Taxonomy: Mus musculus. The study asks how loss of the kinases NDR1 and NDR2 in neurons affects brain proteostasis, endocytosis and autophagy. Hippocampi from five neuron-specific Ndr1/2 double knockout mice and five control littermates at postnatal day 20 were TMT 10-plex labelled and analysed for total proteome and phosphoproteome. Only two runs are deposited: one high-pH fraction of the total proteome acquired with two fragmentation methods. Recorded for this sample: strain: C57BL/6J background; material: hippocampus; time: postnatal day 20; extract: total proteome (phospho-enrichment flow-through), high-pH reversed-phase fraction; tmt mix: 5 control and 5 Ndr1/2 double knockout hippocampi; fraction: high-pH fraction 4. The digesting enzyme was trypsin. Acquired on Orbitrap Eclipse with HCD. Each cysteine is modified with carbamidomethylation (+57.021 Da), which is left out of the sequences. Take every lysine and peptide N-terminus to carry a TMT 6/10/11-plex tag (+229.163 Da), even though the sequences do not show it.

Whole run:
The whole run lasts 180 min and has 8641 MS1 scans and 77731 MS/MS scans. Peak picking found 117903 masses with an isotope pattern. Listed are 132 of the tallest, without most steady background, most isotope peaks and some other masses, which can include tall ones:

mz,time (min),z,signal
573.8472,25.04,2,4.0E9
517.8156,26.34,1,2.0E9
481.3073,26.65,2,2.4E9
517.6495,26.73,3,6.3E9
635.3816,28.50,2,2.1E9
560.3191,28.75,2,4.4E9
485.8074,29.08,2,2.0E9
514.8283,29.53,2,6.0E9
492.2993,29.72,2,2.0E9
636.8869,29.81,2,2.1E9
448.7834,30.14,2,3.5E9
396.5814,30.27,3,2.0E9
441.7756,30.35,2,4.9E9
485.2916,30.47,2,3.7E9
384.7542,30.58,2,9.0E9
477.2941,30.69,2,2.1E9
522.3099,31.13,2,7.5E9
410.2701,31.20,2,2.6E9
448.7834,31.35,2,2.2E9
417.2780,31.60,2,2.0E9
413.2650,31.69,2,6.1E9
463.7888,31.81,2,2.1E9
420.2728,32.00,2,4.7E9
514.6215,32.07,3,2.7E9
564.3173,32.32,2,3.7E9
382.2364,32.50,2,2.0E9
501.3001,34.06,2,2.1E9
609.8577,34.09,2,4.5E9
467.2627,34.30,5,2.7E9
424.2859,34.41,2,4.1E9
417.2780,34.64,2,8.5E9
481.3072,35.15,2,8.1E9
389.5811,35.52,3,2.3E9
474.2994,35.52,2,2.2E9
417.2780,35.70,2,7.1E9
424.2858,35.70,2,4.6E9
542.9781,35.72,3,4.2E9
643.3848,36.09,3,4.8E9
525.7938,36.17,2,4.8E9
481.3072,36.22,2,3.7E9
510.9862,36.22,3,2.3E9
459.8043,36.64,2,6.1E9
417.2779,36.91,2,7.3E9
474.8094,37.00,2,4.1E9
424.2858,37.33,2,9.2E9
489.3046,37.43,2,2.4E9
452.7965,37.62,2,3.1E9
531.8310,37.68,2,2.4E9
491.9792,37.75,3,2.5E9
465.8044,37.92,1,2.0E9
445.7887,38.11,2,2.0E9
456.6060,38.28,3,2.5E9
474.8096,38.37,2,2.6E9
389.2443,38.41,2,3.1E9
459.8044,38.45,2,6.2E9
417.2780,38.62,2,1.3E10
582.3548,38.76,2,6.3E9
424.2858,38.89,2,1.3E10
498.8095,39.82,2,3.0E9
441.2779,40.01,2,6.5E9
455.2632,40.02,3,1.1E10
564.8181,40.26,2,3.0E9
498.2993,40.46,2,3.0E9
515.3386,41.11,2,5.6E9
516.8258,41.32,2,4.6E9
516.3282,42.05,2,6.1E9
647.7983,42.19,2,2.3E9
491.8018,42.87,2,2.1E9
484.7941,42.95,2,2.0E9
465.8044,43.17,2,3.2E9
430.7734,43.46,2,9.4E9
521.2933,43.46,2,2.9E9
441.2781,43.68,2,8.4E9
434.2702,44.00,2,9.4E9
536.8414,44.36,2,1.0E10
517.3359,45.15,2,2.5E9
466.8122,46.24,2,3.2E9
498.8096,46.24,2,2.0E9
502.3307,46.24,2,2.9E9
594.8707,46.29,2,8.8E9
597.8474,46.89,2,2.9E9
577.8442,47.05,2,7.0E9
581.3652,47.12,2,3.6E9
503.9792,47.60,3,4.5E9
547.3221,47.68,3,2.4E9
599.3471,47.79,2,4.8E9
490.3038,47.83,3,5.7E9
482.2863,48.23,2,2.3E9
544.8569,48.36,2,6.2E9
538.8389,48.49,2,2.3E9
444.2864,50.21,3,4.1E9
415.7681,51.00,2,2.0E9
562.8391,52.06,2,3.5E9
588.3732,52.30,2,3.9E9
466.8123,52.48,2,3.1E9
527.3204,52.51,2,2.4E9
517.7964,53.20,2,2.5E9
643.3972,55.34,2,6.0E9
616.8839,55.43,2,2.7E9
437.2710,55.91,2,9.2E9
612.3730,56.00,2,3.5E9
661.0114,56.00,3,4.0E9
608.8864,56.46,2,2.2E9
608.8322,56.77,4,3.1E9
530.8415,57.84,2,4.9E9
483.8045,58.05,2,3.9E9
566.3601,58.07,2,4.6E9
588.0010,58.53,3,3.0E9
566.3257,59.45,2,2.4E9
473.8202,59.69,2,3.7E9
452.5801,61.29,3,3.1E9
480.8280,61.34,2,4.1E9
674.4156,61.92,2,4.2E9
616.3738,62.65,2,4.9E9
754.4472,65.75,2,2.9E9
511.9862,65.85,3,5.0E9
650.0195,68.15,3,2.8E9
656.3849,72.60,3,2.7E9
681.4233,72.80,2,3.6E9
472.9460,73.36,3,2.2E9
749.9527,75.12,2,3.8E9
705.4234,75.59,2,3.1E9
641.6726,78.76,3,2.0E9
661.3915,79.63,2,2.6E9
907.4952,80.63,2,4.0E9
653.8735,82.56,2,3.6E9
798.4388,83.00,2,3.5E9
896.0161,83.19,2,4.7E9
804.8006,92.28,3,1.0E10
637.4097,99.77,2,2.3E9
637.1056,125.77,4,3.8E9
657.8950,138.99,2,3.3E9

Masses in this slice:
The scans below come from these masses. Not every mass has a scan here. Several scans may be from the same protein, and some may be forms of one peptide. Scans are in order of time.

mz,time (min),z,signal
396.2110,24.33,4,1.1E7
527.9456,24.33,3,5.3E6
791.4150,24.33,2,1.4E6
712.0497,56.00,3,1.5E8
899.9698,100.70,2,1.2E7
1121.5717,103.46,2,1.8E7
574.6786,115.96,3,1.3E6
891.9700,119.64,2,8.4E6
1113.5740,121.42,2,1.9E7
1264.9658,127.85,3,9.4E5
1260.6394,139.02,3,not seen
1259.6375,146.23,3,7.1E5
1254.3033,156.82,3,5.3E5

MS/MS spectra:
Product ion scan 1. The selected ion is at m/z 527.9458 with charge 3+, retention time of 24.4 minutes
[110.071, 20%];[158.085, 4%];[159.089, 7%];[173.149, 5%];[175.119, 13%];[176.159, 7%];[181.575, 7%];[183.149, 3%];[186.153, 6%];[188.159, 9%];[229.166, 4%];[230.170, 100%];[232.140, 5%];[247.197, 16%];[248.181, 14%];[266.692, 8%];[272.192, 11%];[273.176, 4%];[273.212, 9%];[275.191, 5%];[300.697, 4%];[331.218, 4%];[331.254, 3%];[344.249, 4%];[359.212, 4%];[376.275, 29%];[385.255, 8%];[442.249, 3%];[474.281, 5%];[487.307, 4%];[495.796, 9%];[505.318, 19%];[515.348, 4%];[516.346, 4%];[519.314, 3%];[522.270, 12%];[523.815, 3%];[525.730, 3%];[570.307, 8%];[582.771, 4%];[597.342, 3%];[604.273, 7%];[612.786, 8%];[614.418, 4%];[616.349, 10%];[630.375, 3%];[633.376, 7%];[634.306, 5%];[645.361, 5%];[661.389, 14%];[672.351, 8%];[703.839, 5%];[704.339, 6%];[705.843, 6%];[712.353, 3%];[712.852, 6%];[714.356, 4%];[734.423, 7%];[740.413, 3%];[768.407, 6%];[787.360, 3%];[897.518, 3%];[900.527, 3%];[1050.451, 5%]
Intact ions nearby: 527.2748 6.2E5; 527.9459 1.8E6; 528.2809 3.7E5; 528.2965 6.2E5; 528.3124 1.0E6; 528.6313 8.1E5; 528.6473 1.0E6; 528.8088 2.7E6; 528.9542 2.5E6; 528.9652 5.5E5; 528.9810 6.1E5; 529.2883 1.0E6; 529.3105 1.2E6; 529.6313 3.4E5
Interpretation: RCEEMDRK
ID confidence: 90%
Protein: V-type proton ATPase 116 kDa subunit a 1 (Atp6v0a1, Q9Z1G4)
Assigned peaks: whole tag 230.170, y2²⁺ 266.692, y1 376.275, y2-NH3 515.348, p-NH3³⁺ 522.270, b6²⁺ 525.730, y3-NH3 630.375, b4-NH3 787.360, b6 1050.451

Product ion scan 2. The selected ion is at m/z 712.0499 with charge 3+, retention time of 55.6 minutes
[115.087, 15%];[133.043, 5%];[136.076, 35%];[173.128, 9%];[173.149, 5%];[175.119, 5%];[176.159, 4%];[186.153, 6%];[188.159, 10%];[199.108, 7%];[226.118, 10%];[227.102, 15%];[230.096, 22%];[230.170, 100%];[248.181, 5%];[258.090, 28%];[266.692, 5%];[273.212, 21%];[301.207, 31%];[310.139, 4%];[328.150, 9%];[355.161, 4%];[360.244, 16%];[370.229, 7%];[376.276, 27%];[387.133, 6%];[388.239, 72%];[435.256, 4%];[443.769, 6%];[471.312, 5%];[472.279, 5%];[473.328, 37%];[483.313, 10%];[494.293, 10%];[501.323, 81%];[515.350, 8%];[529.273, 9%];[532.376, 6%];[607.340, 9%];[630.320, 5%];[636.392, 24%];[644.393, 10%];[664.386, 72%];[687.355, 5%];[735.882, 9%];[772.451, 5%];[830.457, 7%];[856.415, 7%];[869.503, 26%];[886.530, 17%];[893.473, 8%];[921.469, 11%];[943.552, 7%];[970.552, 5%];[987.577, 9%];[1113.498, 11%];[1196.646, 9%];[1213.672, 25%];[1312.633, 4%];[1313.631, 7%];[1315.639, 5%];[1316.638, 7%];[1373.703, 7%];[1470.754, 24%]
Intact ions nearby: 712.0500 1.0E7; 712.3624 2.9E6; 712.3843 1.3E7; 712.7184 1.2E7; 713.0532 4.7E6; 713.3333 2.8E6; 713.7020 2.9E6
Interpretation: ASLYPCPETPQERK
ID confidence: 99%
Protein: V-type proton ATPase 116 kDa subunit a 1 (Atp6v0a1, Q9Z1G4)
Assigned peaks: imm(C(cam)) 133.043, imm(Y) 136.076, internal-TP 199.108, internal-PQ 226.118, internal-PE 227.102, internal-PC-CO 230.096, whole tag 230.170, internal-PC 258.090, y2²⁺ 266.692, a1 273.212, b1 301.207, internal-PET-H2O 310.139, internal-PET 328.150, internal-PQE 355.161, a2 360.244, b2-H2O 370.229, y1 376.276, internal-CPE 387.133, b2 388.239, y5-NH3²⁺ 435.256, y5²⁺ 443.769, a3 473.328, b3-H2O 483.313, y6²⁺ 494.293, b3 501.323, y2-NH3 515.350, y2 532.376, y8²⁺ 607.340, a4 636.392, y3-NH3 644.393, b4 664.386, y9²⁺ 687.355, y10²⁺ 735.882, y4-NH3 772.451, y5-NH3 869.503, y5 886.530, a6 893.473, b6 921.469, y6-NH3 970.552, y6 987.577, y8-NH3 1196.646, y8 1213.672, y9 1373.703, y10 1470.754

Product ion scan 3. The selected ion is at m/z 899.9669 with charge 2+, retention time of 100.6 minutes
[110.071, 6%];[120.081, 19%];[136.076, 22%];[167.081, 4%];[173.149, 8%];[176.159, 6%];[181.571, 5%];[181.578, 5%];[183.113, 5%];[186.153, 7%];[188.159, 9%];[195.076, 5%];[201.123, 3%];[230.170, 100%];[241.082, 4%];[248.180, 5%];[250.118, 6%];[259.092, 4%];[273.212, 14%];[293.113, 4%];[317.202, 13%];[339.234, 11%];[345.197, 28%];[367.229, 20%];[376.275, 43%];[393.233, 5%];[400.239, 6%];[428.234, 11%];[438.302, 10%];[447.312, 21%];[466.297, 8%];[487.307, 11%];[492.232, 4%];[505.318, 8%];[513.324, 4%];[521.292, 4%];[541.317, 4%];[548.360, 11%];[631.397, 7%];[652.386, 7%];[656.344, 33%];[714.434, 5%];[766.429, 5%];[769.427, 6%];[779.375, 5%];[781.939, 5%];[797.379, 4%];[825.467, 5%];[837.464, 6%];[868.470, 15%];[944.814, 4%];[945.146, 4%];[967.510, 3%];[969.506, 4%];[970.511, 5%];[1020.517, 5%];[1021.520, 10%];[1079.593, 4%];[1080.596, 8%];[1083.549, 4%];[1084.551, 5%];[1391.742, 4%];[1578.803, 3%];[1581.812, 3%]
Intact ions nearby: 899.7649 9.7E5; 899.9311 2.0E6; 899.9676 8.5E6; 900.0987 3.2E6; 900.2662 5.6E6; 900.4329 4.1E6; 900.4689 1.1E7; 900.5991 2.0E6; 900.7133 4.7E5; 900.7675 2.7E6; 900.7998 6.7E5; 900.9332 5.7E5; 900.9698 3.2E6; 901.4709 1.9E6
Interpretation: DM[Oxidation]IDLEANFEK
ID confidence: 99%
Protein: V-type proton ATPase 116 kDa subunit a 1 (Atp6v0a1, Q9Z1G4)
Assigned peaks: imm(F) 120.081, whole tag 230.170, a1 317.202, b1 345.197, y1 376.275, b2-CH4SO 428.234, y2-H2O 487.307, b2 492.232, y2 505.318, b3-CH4SO 541.317, y3 652.386, b4-CH4SO 656.344, y4 766.429, b5-CH4SO 769.427, y5 837.464, b7-CH4SO 969.506, b7-CH4SO isotope 970.511, y7 1079.593, b8-CH4SO 1083.549, b8-CH4SO isotope 1084.551

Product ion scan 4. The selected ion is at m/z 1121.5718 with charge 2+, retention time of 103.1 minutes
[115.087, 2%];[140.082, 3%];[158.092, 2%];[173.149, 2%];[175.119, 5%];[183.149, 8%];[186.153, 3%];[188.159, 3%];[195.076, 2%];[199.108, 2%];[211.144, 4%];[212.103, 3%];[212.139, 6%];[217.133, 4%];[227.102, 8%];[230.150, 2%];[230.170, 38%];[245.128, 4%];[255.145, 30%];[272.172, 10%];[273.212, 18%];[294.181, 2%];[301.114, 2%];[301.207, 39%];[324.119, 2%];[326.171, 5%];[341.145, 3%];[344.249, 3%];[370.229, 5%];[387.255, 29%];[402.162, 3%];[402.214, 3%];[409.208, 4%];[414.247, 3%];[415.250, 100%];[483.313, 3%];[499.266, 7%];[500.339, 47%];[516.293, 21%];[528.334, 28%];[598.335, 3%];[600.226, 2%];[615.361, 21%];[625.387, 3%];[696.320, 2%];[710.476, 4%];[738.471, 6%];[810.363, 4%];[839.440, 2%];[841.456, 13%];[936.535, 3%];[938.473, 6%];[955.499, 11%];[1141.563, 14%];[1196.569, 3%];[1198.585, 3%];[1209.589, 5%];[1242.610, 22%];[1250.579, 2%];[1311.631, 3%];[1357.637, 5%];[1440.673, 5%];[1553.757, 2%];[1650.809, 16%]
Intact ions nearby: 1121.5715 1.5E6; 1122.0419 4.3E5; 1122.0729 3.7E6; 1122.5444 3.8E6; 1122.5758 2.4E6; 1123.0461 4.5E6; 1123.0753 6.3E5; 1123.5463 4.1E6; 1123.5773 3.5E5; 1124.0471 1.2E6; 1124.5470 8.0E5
Interpretation: ANIPIM[Oxidation]DTGENPEVPFPR
ID confidence: 99%
Protein: V-type proton ATPase 116 kDa subunit a 1 (Atp6v0a1, Q9Z1G4)
Assigned peaks: y1-NH3 158.092, y1 175.119, internal-IP-CO 183.149, internal-PE-CO 199.108, internal-IP 211.144, internal-NP 212.103, internal-PF-CO 217.133, internal-PE 227.102, whole tag 230.170, internal-PF 245.128, y2-NH3 255.145, y2 272.172, a1 273.212, internal-GEN 301.114, b1 301.207, internal-PEV 326.171, internal-ENP 341.145, a2 387.255, internal-TGEN 402.162, y3-NH3 402.214, b2 415.250, y4-NH3 499.266, a3 500.339, y4 516.293, b3 528.334, y5-NH3 598.335, y5 615.361, b4 625.387, a5 710.476, b5 738.471, y7 841.456, b7-CH4SO 936.535, y8-NH3 938.473, y8 955.499, y10 1141.563, y11 1242.610, y12 1357.637, y13-CH4SO 1440.673, y14-CH4SO 1553.757, y15-CH4SO 1650.809

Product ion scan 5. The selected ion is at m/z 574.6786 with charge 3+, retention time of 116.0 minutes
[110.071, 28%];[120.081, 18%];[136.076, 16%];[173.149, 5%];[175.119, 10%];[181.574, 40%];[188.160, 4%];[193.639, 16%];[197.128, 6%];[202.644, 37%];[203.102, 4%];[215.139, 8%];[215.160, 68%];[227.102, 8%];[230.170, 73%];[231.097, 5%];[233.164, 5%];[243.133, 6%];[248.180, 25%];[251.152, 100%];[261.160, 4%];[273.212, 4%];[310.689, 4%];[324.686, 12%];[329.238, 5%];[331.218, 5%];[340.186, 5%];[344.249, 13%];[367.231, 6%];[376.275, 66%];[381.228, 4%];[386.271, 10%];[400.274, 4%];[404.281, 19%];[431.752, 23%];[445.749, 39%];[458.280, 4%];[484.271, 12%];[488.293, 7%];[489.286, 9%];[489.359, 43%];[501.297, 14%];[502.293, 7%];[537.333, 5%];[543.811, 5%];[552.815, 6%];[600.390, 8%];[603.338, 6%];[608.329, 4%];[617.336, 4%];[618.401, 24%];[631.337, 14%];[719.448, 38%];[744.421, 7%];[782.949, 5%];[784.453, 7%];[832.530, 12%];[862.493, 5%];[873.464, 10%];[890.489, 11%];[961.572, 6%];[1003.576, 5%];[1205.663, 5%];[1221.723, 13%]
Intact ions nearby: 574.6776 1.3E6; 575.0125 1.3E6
Interpretation: RN[Deamidated]FLELTELK
ID confidence: 99%
Protein: V-type proton ATPase 116 kDa subunit a 1 (Atp6v0a1, Q9Z1G4)
Assigned peaks: imm(F) 120.081, b1²⁺ 193.639, internal-LT-H2O 197.128, internal-TE-CO 203.102, internal-LT 215.139, whole tag 230.170, internal-TE 231.097, internal-FL-CO 233.164, internal-LE 243.133, b2²⁺ 251.152, internal-FL 261.160, b3²⁺ 324.686, y1 376.275, b4²⁺ 381.228, b1 386.271, b5²⁺ 445.749, b2-NH3 484.271, y2 489.359, b2 501.297, b6²⁺ 502.293, b7-H2O²⁺ 543.811, b7²⁺ 552.815, y3-H2O 600.390, b8-H2O²⁺ 608.329, b8²⁺ 617.336, y3 618.401, b3-NH3 631.337, y4 719.448, b4-NH3 744.421, y5 832.530, a5 862.493, b5-NH3 873.464, b5 890.489, y6 961.572, b6 1003.576, y8 1221.723

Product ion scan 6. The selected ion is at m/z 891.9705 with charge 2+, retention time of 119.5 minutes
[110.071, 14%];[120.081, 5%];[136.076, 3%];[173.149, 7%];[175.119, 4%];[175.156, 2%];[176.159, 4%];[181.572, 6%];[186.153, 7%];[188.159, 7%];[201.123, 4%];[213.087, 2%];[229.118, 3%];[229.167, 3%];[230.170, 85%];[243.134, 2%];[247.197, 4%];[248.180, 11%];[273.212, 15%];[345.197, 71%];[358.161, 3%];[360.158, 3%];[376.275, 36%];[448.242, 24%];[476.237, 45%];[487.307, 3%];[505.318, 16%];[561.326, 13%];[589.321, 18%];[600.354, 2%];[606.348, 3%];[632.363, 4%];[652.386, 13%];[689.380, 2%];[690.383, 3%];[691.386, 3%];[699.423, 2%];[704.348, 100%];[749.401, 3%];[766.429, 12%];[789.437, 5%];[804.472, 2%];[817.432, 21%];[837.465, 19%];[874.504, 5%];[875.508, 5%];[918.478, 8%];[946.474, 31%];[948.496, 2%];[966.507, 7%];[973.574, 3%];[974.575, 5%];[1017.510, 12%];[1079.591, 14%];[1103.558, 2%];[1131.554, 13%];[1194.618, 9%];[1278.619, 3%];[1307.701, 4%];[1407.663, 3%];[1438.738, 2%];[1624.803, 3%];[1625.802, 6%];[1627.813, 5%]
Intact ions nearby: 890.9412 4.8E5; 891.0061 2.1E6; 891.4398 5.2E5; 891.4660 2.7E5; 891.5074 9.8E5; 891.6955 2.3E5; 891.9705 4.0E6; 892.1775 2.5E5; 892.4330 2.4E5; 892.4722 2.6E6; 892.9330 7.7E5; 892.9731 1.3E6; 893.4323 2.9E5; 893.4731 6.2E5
Compared with scan 3, this peptide measures about 15.99 Da lighter. Shared peaks include scan 3's b1, y1, y2, y3, y4, y5 and y7. Moved by the same mass: scan 3's b2 to 476.237.
Interpretation: DMIDLEANFEK
ID confidence: 99%
Protein: V-type proton ATPase 116 kDa subunit a 1 (Atp6v0a1, Q9Z1G4)
Assigned peaks: imm(F) 120.081, internal-ID-CO 201.123, internal-ID 229.118, whole tag 230.170, internal-LE 243.134, b1 345.197, internal-DLE 358.161, internal-MID 360.158, y1 376.275, a2 448.242, b2 476.237, y2-H2O 487.307, y2 505.318, a3 561.326, b3 589.321, y3 652.386, b4 704.348, y4-NH3 749.401, y4 766.429, a5 789.437, b5 817.432, y5 837.465, a6 918.478, b6 946.474, y6-H2O 948.496, y6 966.507, b7 1017.510, y7 1079.591, a8 1103.558, b8 1131.554, y8 1194.618, b9 1278.619, y9 1307.701, b10 1407.663, y10 1438.738

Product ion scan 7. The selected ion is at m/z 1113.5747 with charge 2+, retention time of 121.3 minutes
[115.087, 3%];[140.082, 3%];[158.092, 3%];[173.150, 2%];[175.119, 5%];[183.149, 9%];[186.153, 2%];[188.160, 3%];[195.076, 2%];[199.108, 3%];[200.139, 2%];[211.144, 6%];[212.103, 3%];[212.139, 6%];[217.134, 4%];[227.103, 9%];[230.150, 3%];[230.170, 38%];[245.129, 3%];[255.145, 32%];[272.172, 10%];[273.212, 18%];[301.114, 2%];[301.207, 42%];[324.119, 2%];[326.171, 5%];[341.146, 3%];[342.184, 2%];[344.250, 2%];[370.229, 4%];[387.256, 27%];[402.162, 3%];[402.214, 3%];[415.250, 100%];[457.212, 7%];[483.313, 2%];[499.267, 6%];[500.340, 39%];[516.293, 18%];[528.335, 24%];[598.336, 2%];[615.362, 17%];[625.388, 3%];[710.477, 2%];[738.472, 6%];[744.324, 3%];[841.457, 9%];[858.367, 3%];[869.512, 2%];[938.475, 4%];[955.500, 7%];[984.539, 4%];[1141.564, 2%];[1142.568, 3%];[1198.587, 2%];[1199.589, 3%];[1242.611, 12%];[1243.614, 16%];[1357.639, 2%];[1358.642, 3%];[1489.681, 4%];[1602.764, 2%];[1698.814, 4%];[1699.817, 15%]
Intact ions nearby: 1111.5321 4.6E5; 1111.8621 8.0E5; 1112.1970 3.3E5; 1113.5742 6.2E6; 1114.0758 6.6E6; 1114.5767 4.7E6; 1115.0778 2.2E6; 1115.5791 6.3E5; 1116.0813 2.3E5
Relative to scan 4, the neutral mass is about 15.99 Da lighter. Shared peaks include that scan's y2, y4, y5, y7, y8, y10, y11 and y12.
Interpretation: ANIPIMDTGENPEVPFPR
ID confidence: 99%
Protein: V-type proton ATPase 116 kDa subunit a 1 (Atp6v0a1, Q9Z1G4)
Assigned peaks: y1-NH3 158.092, y1 175.119, internal-IP-CO 183.149, internal-PE-CO 199.108, internal-IP 211.144, internal-NP 212.103, internal-PF-CO 217.134, internal-PE 227.103, whole tag 230.170, internal-PF 245.129, y2-NH3 255.145, y2 272.172, a1 273.212, internal-GEN 301.114, b1 301.207, internal-PEV 326.171, internal-ENP 341.146, internal-PIM 342.184, a2 387.256, internal-TGEN 402.162, y3-NH3 402.214, b2 415.250, internal-PIMD 457.212, y4-NH3 499.267, a3 500.340, y4 516.293, b3 528.335, y5-NH3 598.336, y5 615.362, b4 625.388, a5 710.477, b5 738.472, y7 841.457, b6 869.512, y8-NH3 938.475, y8 955.500, b7 984.539, y10 1141.564, y10 isotope 1142.568, y11 1242.611, y11 isotope 1243.614, y12 1357.639, y12 isotope 1358.642, y15 1698.814

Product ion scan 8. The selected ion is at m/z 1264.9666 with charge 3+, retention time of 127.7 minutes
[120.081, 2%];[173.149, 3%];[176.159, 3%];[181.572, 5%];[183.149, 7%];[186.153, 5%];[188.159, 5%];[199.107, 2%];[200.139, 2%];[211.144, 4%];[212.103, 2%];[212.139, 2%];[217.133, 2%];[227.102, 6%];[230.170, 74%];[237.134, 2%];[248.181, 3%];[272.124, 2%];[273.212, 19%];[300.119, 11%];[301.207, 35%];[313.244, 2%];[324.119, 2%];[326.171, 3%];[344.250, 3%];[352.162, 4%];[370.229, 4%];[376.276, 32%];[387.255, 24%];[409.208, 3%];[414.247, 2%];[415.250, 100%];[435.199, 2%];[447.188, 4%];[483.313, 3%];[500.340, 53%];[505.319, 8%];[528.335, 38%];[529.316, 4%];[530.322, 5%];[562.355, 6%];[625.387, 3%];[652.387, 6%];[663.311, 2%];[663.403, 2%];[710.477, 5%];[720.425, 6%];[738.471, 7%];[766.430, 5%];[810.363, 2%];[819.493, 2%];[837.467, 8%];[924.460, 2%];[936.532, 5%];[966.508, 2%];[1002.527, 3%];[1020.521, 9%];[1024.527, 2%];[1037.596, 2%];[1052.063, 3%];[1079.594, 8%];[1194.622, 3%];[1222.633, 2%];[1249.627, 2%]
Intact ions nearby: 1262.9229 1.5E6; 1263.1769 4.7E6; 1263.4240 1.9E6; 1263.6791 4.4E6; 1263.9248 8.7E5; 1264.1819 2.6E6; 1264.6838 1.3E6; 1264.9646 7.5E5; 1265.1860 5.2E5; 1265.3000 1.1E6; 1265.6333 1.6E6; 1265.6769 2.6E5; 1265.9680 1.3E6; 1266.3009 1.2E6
Relative to scan 4, this peptide measures about 1550.75 Da heavier. The peaks in common include that scan's b1, b2, b3, b4 and b5.
Interpretation: ANIPIM[Oxidation]DTGENPEVPFPRDM[Oxidation]IDLEANFEK
ID confidence: 90%
Protein: V-type proton ATPase 116 kDa subunit a 1 (Atp6v0a1, Q9Z1G4)
Assigned peaks: imm(F) 120.081, internal-IP-CO 183.149, internal-PE-CO 199.107, internal-IP 211.144, internal-NP 212.103, internal-PE 227.102, whole tag 230.170, a1 273.212, b1 301.207, internal-PEV 326.171, y1 376.276, a2 387.255, b2 415.250, a3 500.340, y2 505.319, b3 528.335, b4 625.387, y3 652.387, a5 710.477, b5 738.471, y4 766.430, y5 837.467, b7-CH4SO 936.532, y6 966.508, y7 1079.594, y8 1194.622

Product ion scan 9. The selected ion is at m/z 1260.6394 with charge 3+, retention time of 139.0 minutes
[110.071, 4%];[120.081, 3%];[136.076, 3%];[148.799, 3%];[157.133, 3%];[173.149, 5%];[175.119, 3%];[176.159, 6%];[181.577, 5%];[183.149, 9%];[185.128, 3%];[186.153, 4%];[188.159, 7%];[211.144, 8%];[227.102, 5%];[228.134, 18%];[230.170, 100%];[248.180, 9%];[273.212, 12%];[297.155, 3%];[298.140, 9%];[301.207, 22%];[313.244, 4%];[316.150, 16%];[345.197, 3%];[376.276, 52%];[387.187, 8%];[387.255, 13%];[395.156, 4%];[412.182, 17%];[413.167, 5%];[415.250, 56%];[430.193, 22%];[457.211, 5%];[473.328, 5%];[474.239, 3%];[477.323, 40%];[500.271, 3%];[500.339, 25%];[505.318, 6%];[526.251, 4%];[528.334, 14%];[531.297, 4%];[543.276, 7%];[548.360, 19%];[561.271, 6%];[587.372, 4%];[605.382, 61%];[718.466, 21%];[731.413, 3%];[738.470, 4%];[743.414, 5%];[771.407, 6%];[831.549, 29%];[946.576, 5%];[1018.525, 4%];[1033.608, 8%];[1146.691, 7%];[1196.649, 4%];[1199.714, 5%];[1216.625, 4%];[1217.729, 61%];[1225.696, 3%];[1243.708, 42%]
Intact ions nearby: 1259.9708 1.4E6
Interpretation: ANIPIM[Oxidation]DTGENPEVPFPRDMIDLEANFEK with an M+3 precursor
ID confidence: 25%
Alternative assignments: ANIPIMDTGENPEVPFPRDM[Oxidation]IDLEANFEK with an M+3 precursor - 10%
Protein: V-type proton ATPase 116 kDa subunit a 1 (Atp6v0a1, Q9Z1G4), if the peptide is right
Assigned peaks (best match): imm(F) 120.081, whole tag 230.170, a1 273.212, b1 301.207, y1 376.276, a2 387.255, b2 415.250, a3 500.339, y2 505.318, b3 528.334, y7-H2O²⁺ 531.297, b5 738.470

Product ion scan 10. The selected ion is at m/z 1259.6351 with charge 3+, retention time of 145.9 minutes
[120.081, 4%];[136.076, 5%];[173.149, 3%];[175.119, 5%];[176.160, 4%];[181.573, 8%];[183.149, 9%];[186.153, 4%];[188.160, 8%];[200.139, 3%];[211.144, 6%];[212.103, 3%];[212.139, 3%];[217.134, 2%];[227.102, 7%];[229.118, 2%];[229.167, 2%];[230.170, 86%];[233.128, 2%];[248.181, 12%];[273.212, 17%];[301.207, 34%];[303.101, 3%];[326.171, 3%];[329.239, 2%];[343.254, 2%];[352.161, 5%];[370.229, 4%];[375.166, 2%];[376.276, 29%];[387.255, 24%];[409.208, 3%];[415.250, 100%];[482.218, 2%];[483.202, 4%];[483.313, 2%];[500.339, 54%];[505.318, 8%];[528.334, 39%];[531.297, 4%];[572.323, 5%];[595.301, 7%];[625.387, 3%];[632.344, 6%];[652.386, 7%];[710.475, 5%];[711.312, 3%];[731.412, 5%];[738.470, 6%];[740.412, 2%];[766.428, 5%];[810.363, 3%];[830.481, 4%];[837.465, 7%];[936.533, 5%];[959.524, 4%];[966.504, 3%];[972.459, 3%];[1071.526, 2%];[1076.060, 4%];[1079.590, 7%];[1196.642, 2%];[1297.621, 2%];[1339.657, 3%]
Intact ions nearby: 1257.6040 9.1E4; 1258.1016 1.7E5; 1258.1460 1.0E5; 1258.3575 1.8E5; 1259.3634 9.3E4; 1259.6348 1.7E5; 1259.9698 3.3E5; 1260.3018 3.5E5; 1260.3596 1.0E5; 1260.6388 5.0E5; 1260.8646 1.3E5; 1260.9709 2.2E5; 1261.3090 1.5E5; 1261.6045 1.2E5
Against scan 8, the neutral mass is about 15.99 Da lighter. Shared peaks include scan 8's b5, y1, y2, y3, y4, y5, y6 and y7.
Interpretation: ANIPIM[Oxidation]DTGENPEVPFPRDMIDLEANFEK
ID confidence: 60%
Alternative assignments: ANIPIMDTGENPEVPFPRDM[Oxidation]IDLEANFEK - 30%
Protein: V-type proton ATPase 116 kDa subunit a 1 (Atp6v0a1, Q9Z1G4)
Assigned peaks (best match): imm(F) 120.081, internal-IP-CO 183.149, internal-IP 211.144, internal-NP 212.103, internal-PE 227.102, internal-EV 229.118, whole tag 230.170, a1 273.212, b1 301.207, internal-PEV 326.171, y1 376.276, a2 387.255, b2 415.250, a3 500.339, y2 505.318, b3 528.334, y7-H2O²⁺ 531.297, b4 625.387, y3 652.386, a5 710.475, b5 738.470, y4 766.428, y5 837.465, b7-CH4SO 936.533, y6 966.504, y7 1079.590

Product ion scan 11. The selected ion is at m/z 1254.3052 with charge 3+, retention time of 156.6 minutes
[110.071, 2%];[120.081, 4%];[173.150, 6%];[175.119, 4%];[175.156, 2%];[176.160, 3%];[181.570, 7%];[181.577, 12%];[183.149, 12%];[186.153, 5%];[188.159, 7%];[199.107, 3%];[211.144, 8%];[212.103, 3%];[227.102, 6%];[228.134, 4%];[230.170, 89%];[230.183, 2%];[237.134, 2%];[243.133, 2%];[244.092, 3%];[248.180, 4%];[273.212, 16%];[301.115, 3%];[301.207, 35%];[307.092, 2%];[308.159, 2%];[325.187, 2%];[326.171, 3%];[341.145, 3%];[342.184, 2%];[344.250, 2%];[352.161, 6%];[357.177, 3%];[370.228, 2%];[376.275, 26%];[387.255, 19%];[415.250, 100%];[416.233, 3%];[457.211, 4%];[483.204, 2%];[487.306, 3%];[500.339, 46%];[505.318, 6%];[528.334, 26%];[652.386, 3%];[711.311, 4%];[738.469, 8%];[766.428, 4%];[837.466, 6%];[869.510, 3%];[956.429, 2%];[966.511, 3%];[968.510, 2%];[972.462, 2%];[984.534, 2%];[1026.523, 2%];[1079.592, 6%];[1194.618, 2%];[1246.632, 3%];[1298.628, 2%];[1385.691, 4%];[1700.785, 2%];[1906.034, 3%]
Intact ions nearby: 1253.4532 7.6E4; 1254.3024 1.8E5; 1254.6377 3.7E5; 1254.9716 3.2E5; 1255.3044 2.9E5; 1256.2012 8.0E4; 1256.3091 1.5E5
Relative to scan 8, the neutral mass is about 31.98 Da lighter. The peaks in common include scan 8's y1, y2, y3, y4, y5, y6, y7 and y8.
Interpretation: ANIPIMDTGENPEVPFPRDMIDLEANFEK
ID confidence: 99%
Protein: V-type proton ATPase 116 kDa subunit a 1 (Atp6v0a1, Q9Z1G4)
Assigned peaks: imm(F) 120.081, internal-IP-CO 183.149, internal-PE-CO 199.107, internal-IP 211.144, internal-NP 212.103, internal-PE 227.102, internal-NI 228.134, whole tag 230.170, internal-LE 243.133, internal-EN 244.092, a1 273.212, internal-GEN 301.115, b1 301.207, internal-PEV-H2O 308.159, internal-NIP 325.187, internal-PEV 326.171, internal-ENP 341.145, internal-PIM 342.184, y1 376.275, a2 387.255, b2 415.250, internal-PIMD 457.211, y2-H2O 487.306, a3 500.339, y2 505.318, b3 528.334, y3 652.386, b5 738.469, y4 766.428, y5 837.466, b6 869.510, y6 966.511, b7 984.534, y7 1079.592, y8 1194.618, b11 1385.691

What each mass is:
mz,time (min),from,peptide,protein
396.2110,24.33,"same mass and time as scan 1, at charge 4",RCEEMDRK,Atp6v0a1
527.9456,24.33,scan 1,RCEEMDRK,Atp6v0a1
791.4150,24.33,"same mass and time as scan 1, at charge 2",RCEEMDRK,Atp6v0a1
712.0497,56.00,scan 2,ASLYPCPETPQERK,Atp6v0a1
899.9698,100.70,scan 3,DM[Oxidation]IDLEANFEK,Atp6v0a1
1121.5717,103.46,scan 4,ANIPIM[Oxidation]DTGENPEVPFPR,Atp6v0a1
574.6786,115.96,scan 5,RN[Deamidated]FLELTELK,Atp6v0a1
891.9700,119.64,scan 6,DMIDLEANFEK,Atp6v0a1
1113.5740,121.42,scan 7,ANIPIMDTGENPEVPFPR,Atp6v0a1
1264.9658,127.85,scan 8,ANIPIM[Oxidation]DTGENPEVPFPRDM[Oxidation]IDLEANFEK,Atp6v0a1
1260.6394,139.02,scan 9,ANIPIM[Oxidation]DTGENPEVPFPRDMIDLEANFEK with an M+3 precursor (only a guess),"Atp6v0a1, if the peptide is right"
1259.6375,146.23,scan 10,ANIPIM[Oxidation]DTGENPEVPFPRDMIDLEANFEK (site uncertain),Atp6v0a1
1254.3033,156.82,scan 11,ANIPIMDTGENPEVPFPRDMIDLEANFEK,Atp6v0a1

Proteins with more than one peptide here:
- Scans 1, 2, 3, 4, 5, 6, 7, 8, 10 and 11: 6 peptides of V-type proton ATPase 116 kDa subunit a 1 (Atp6v0a1, Q9Z1G4). These scans cover residues 57-64, 75-103, 120-129 and 249-262 of its 839 residues. Scan 9 may belong here too.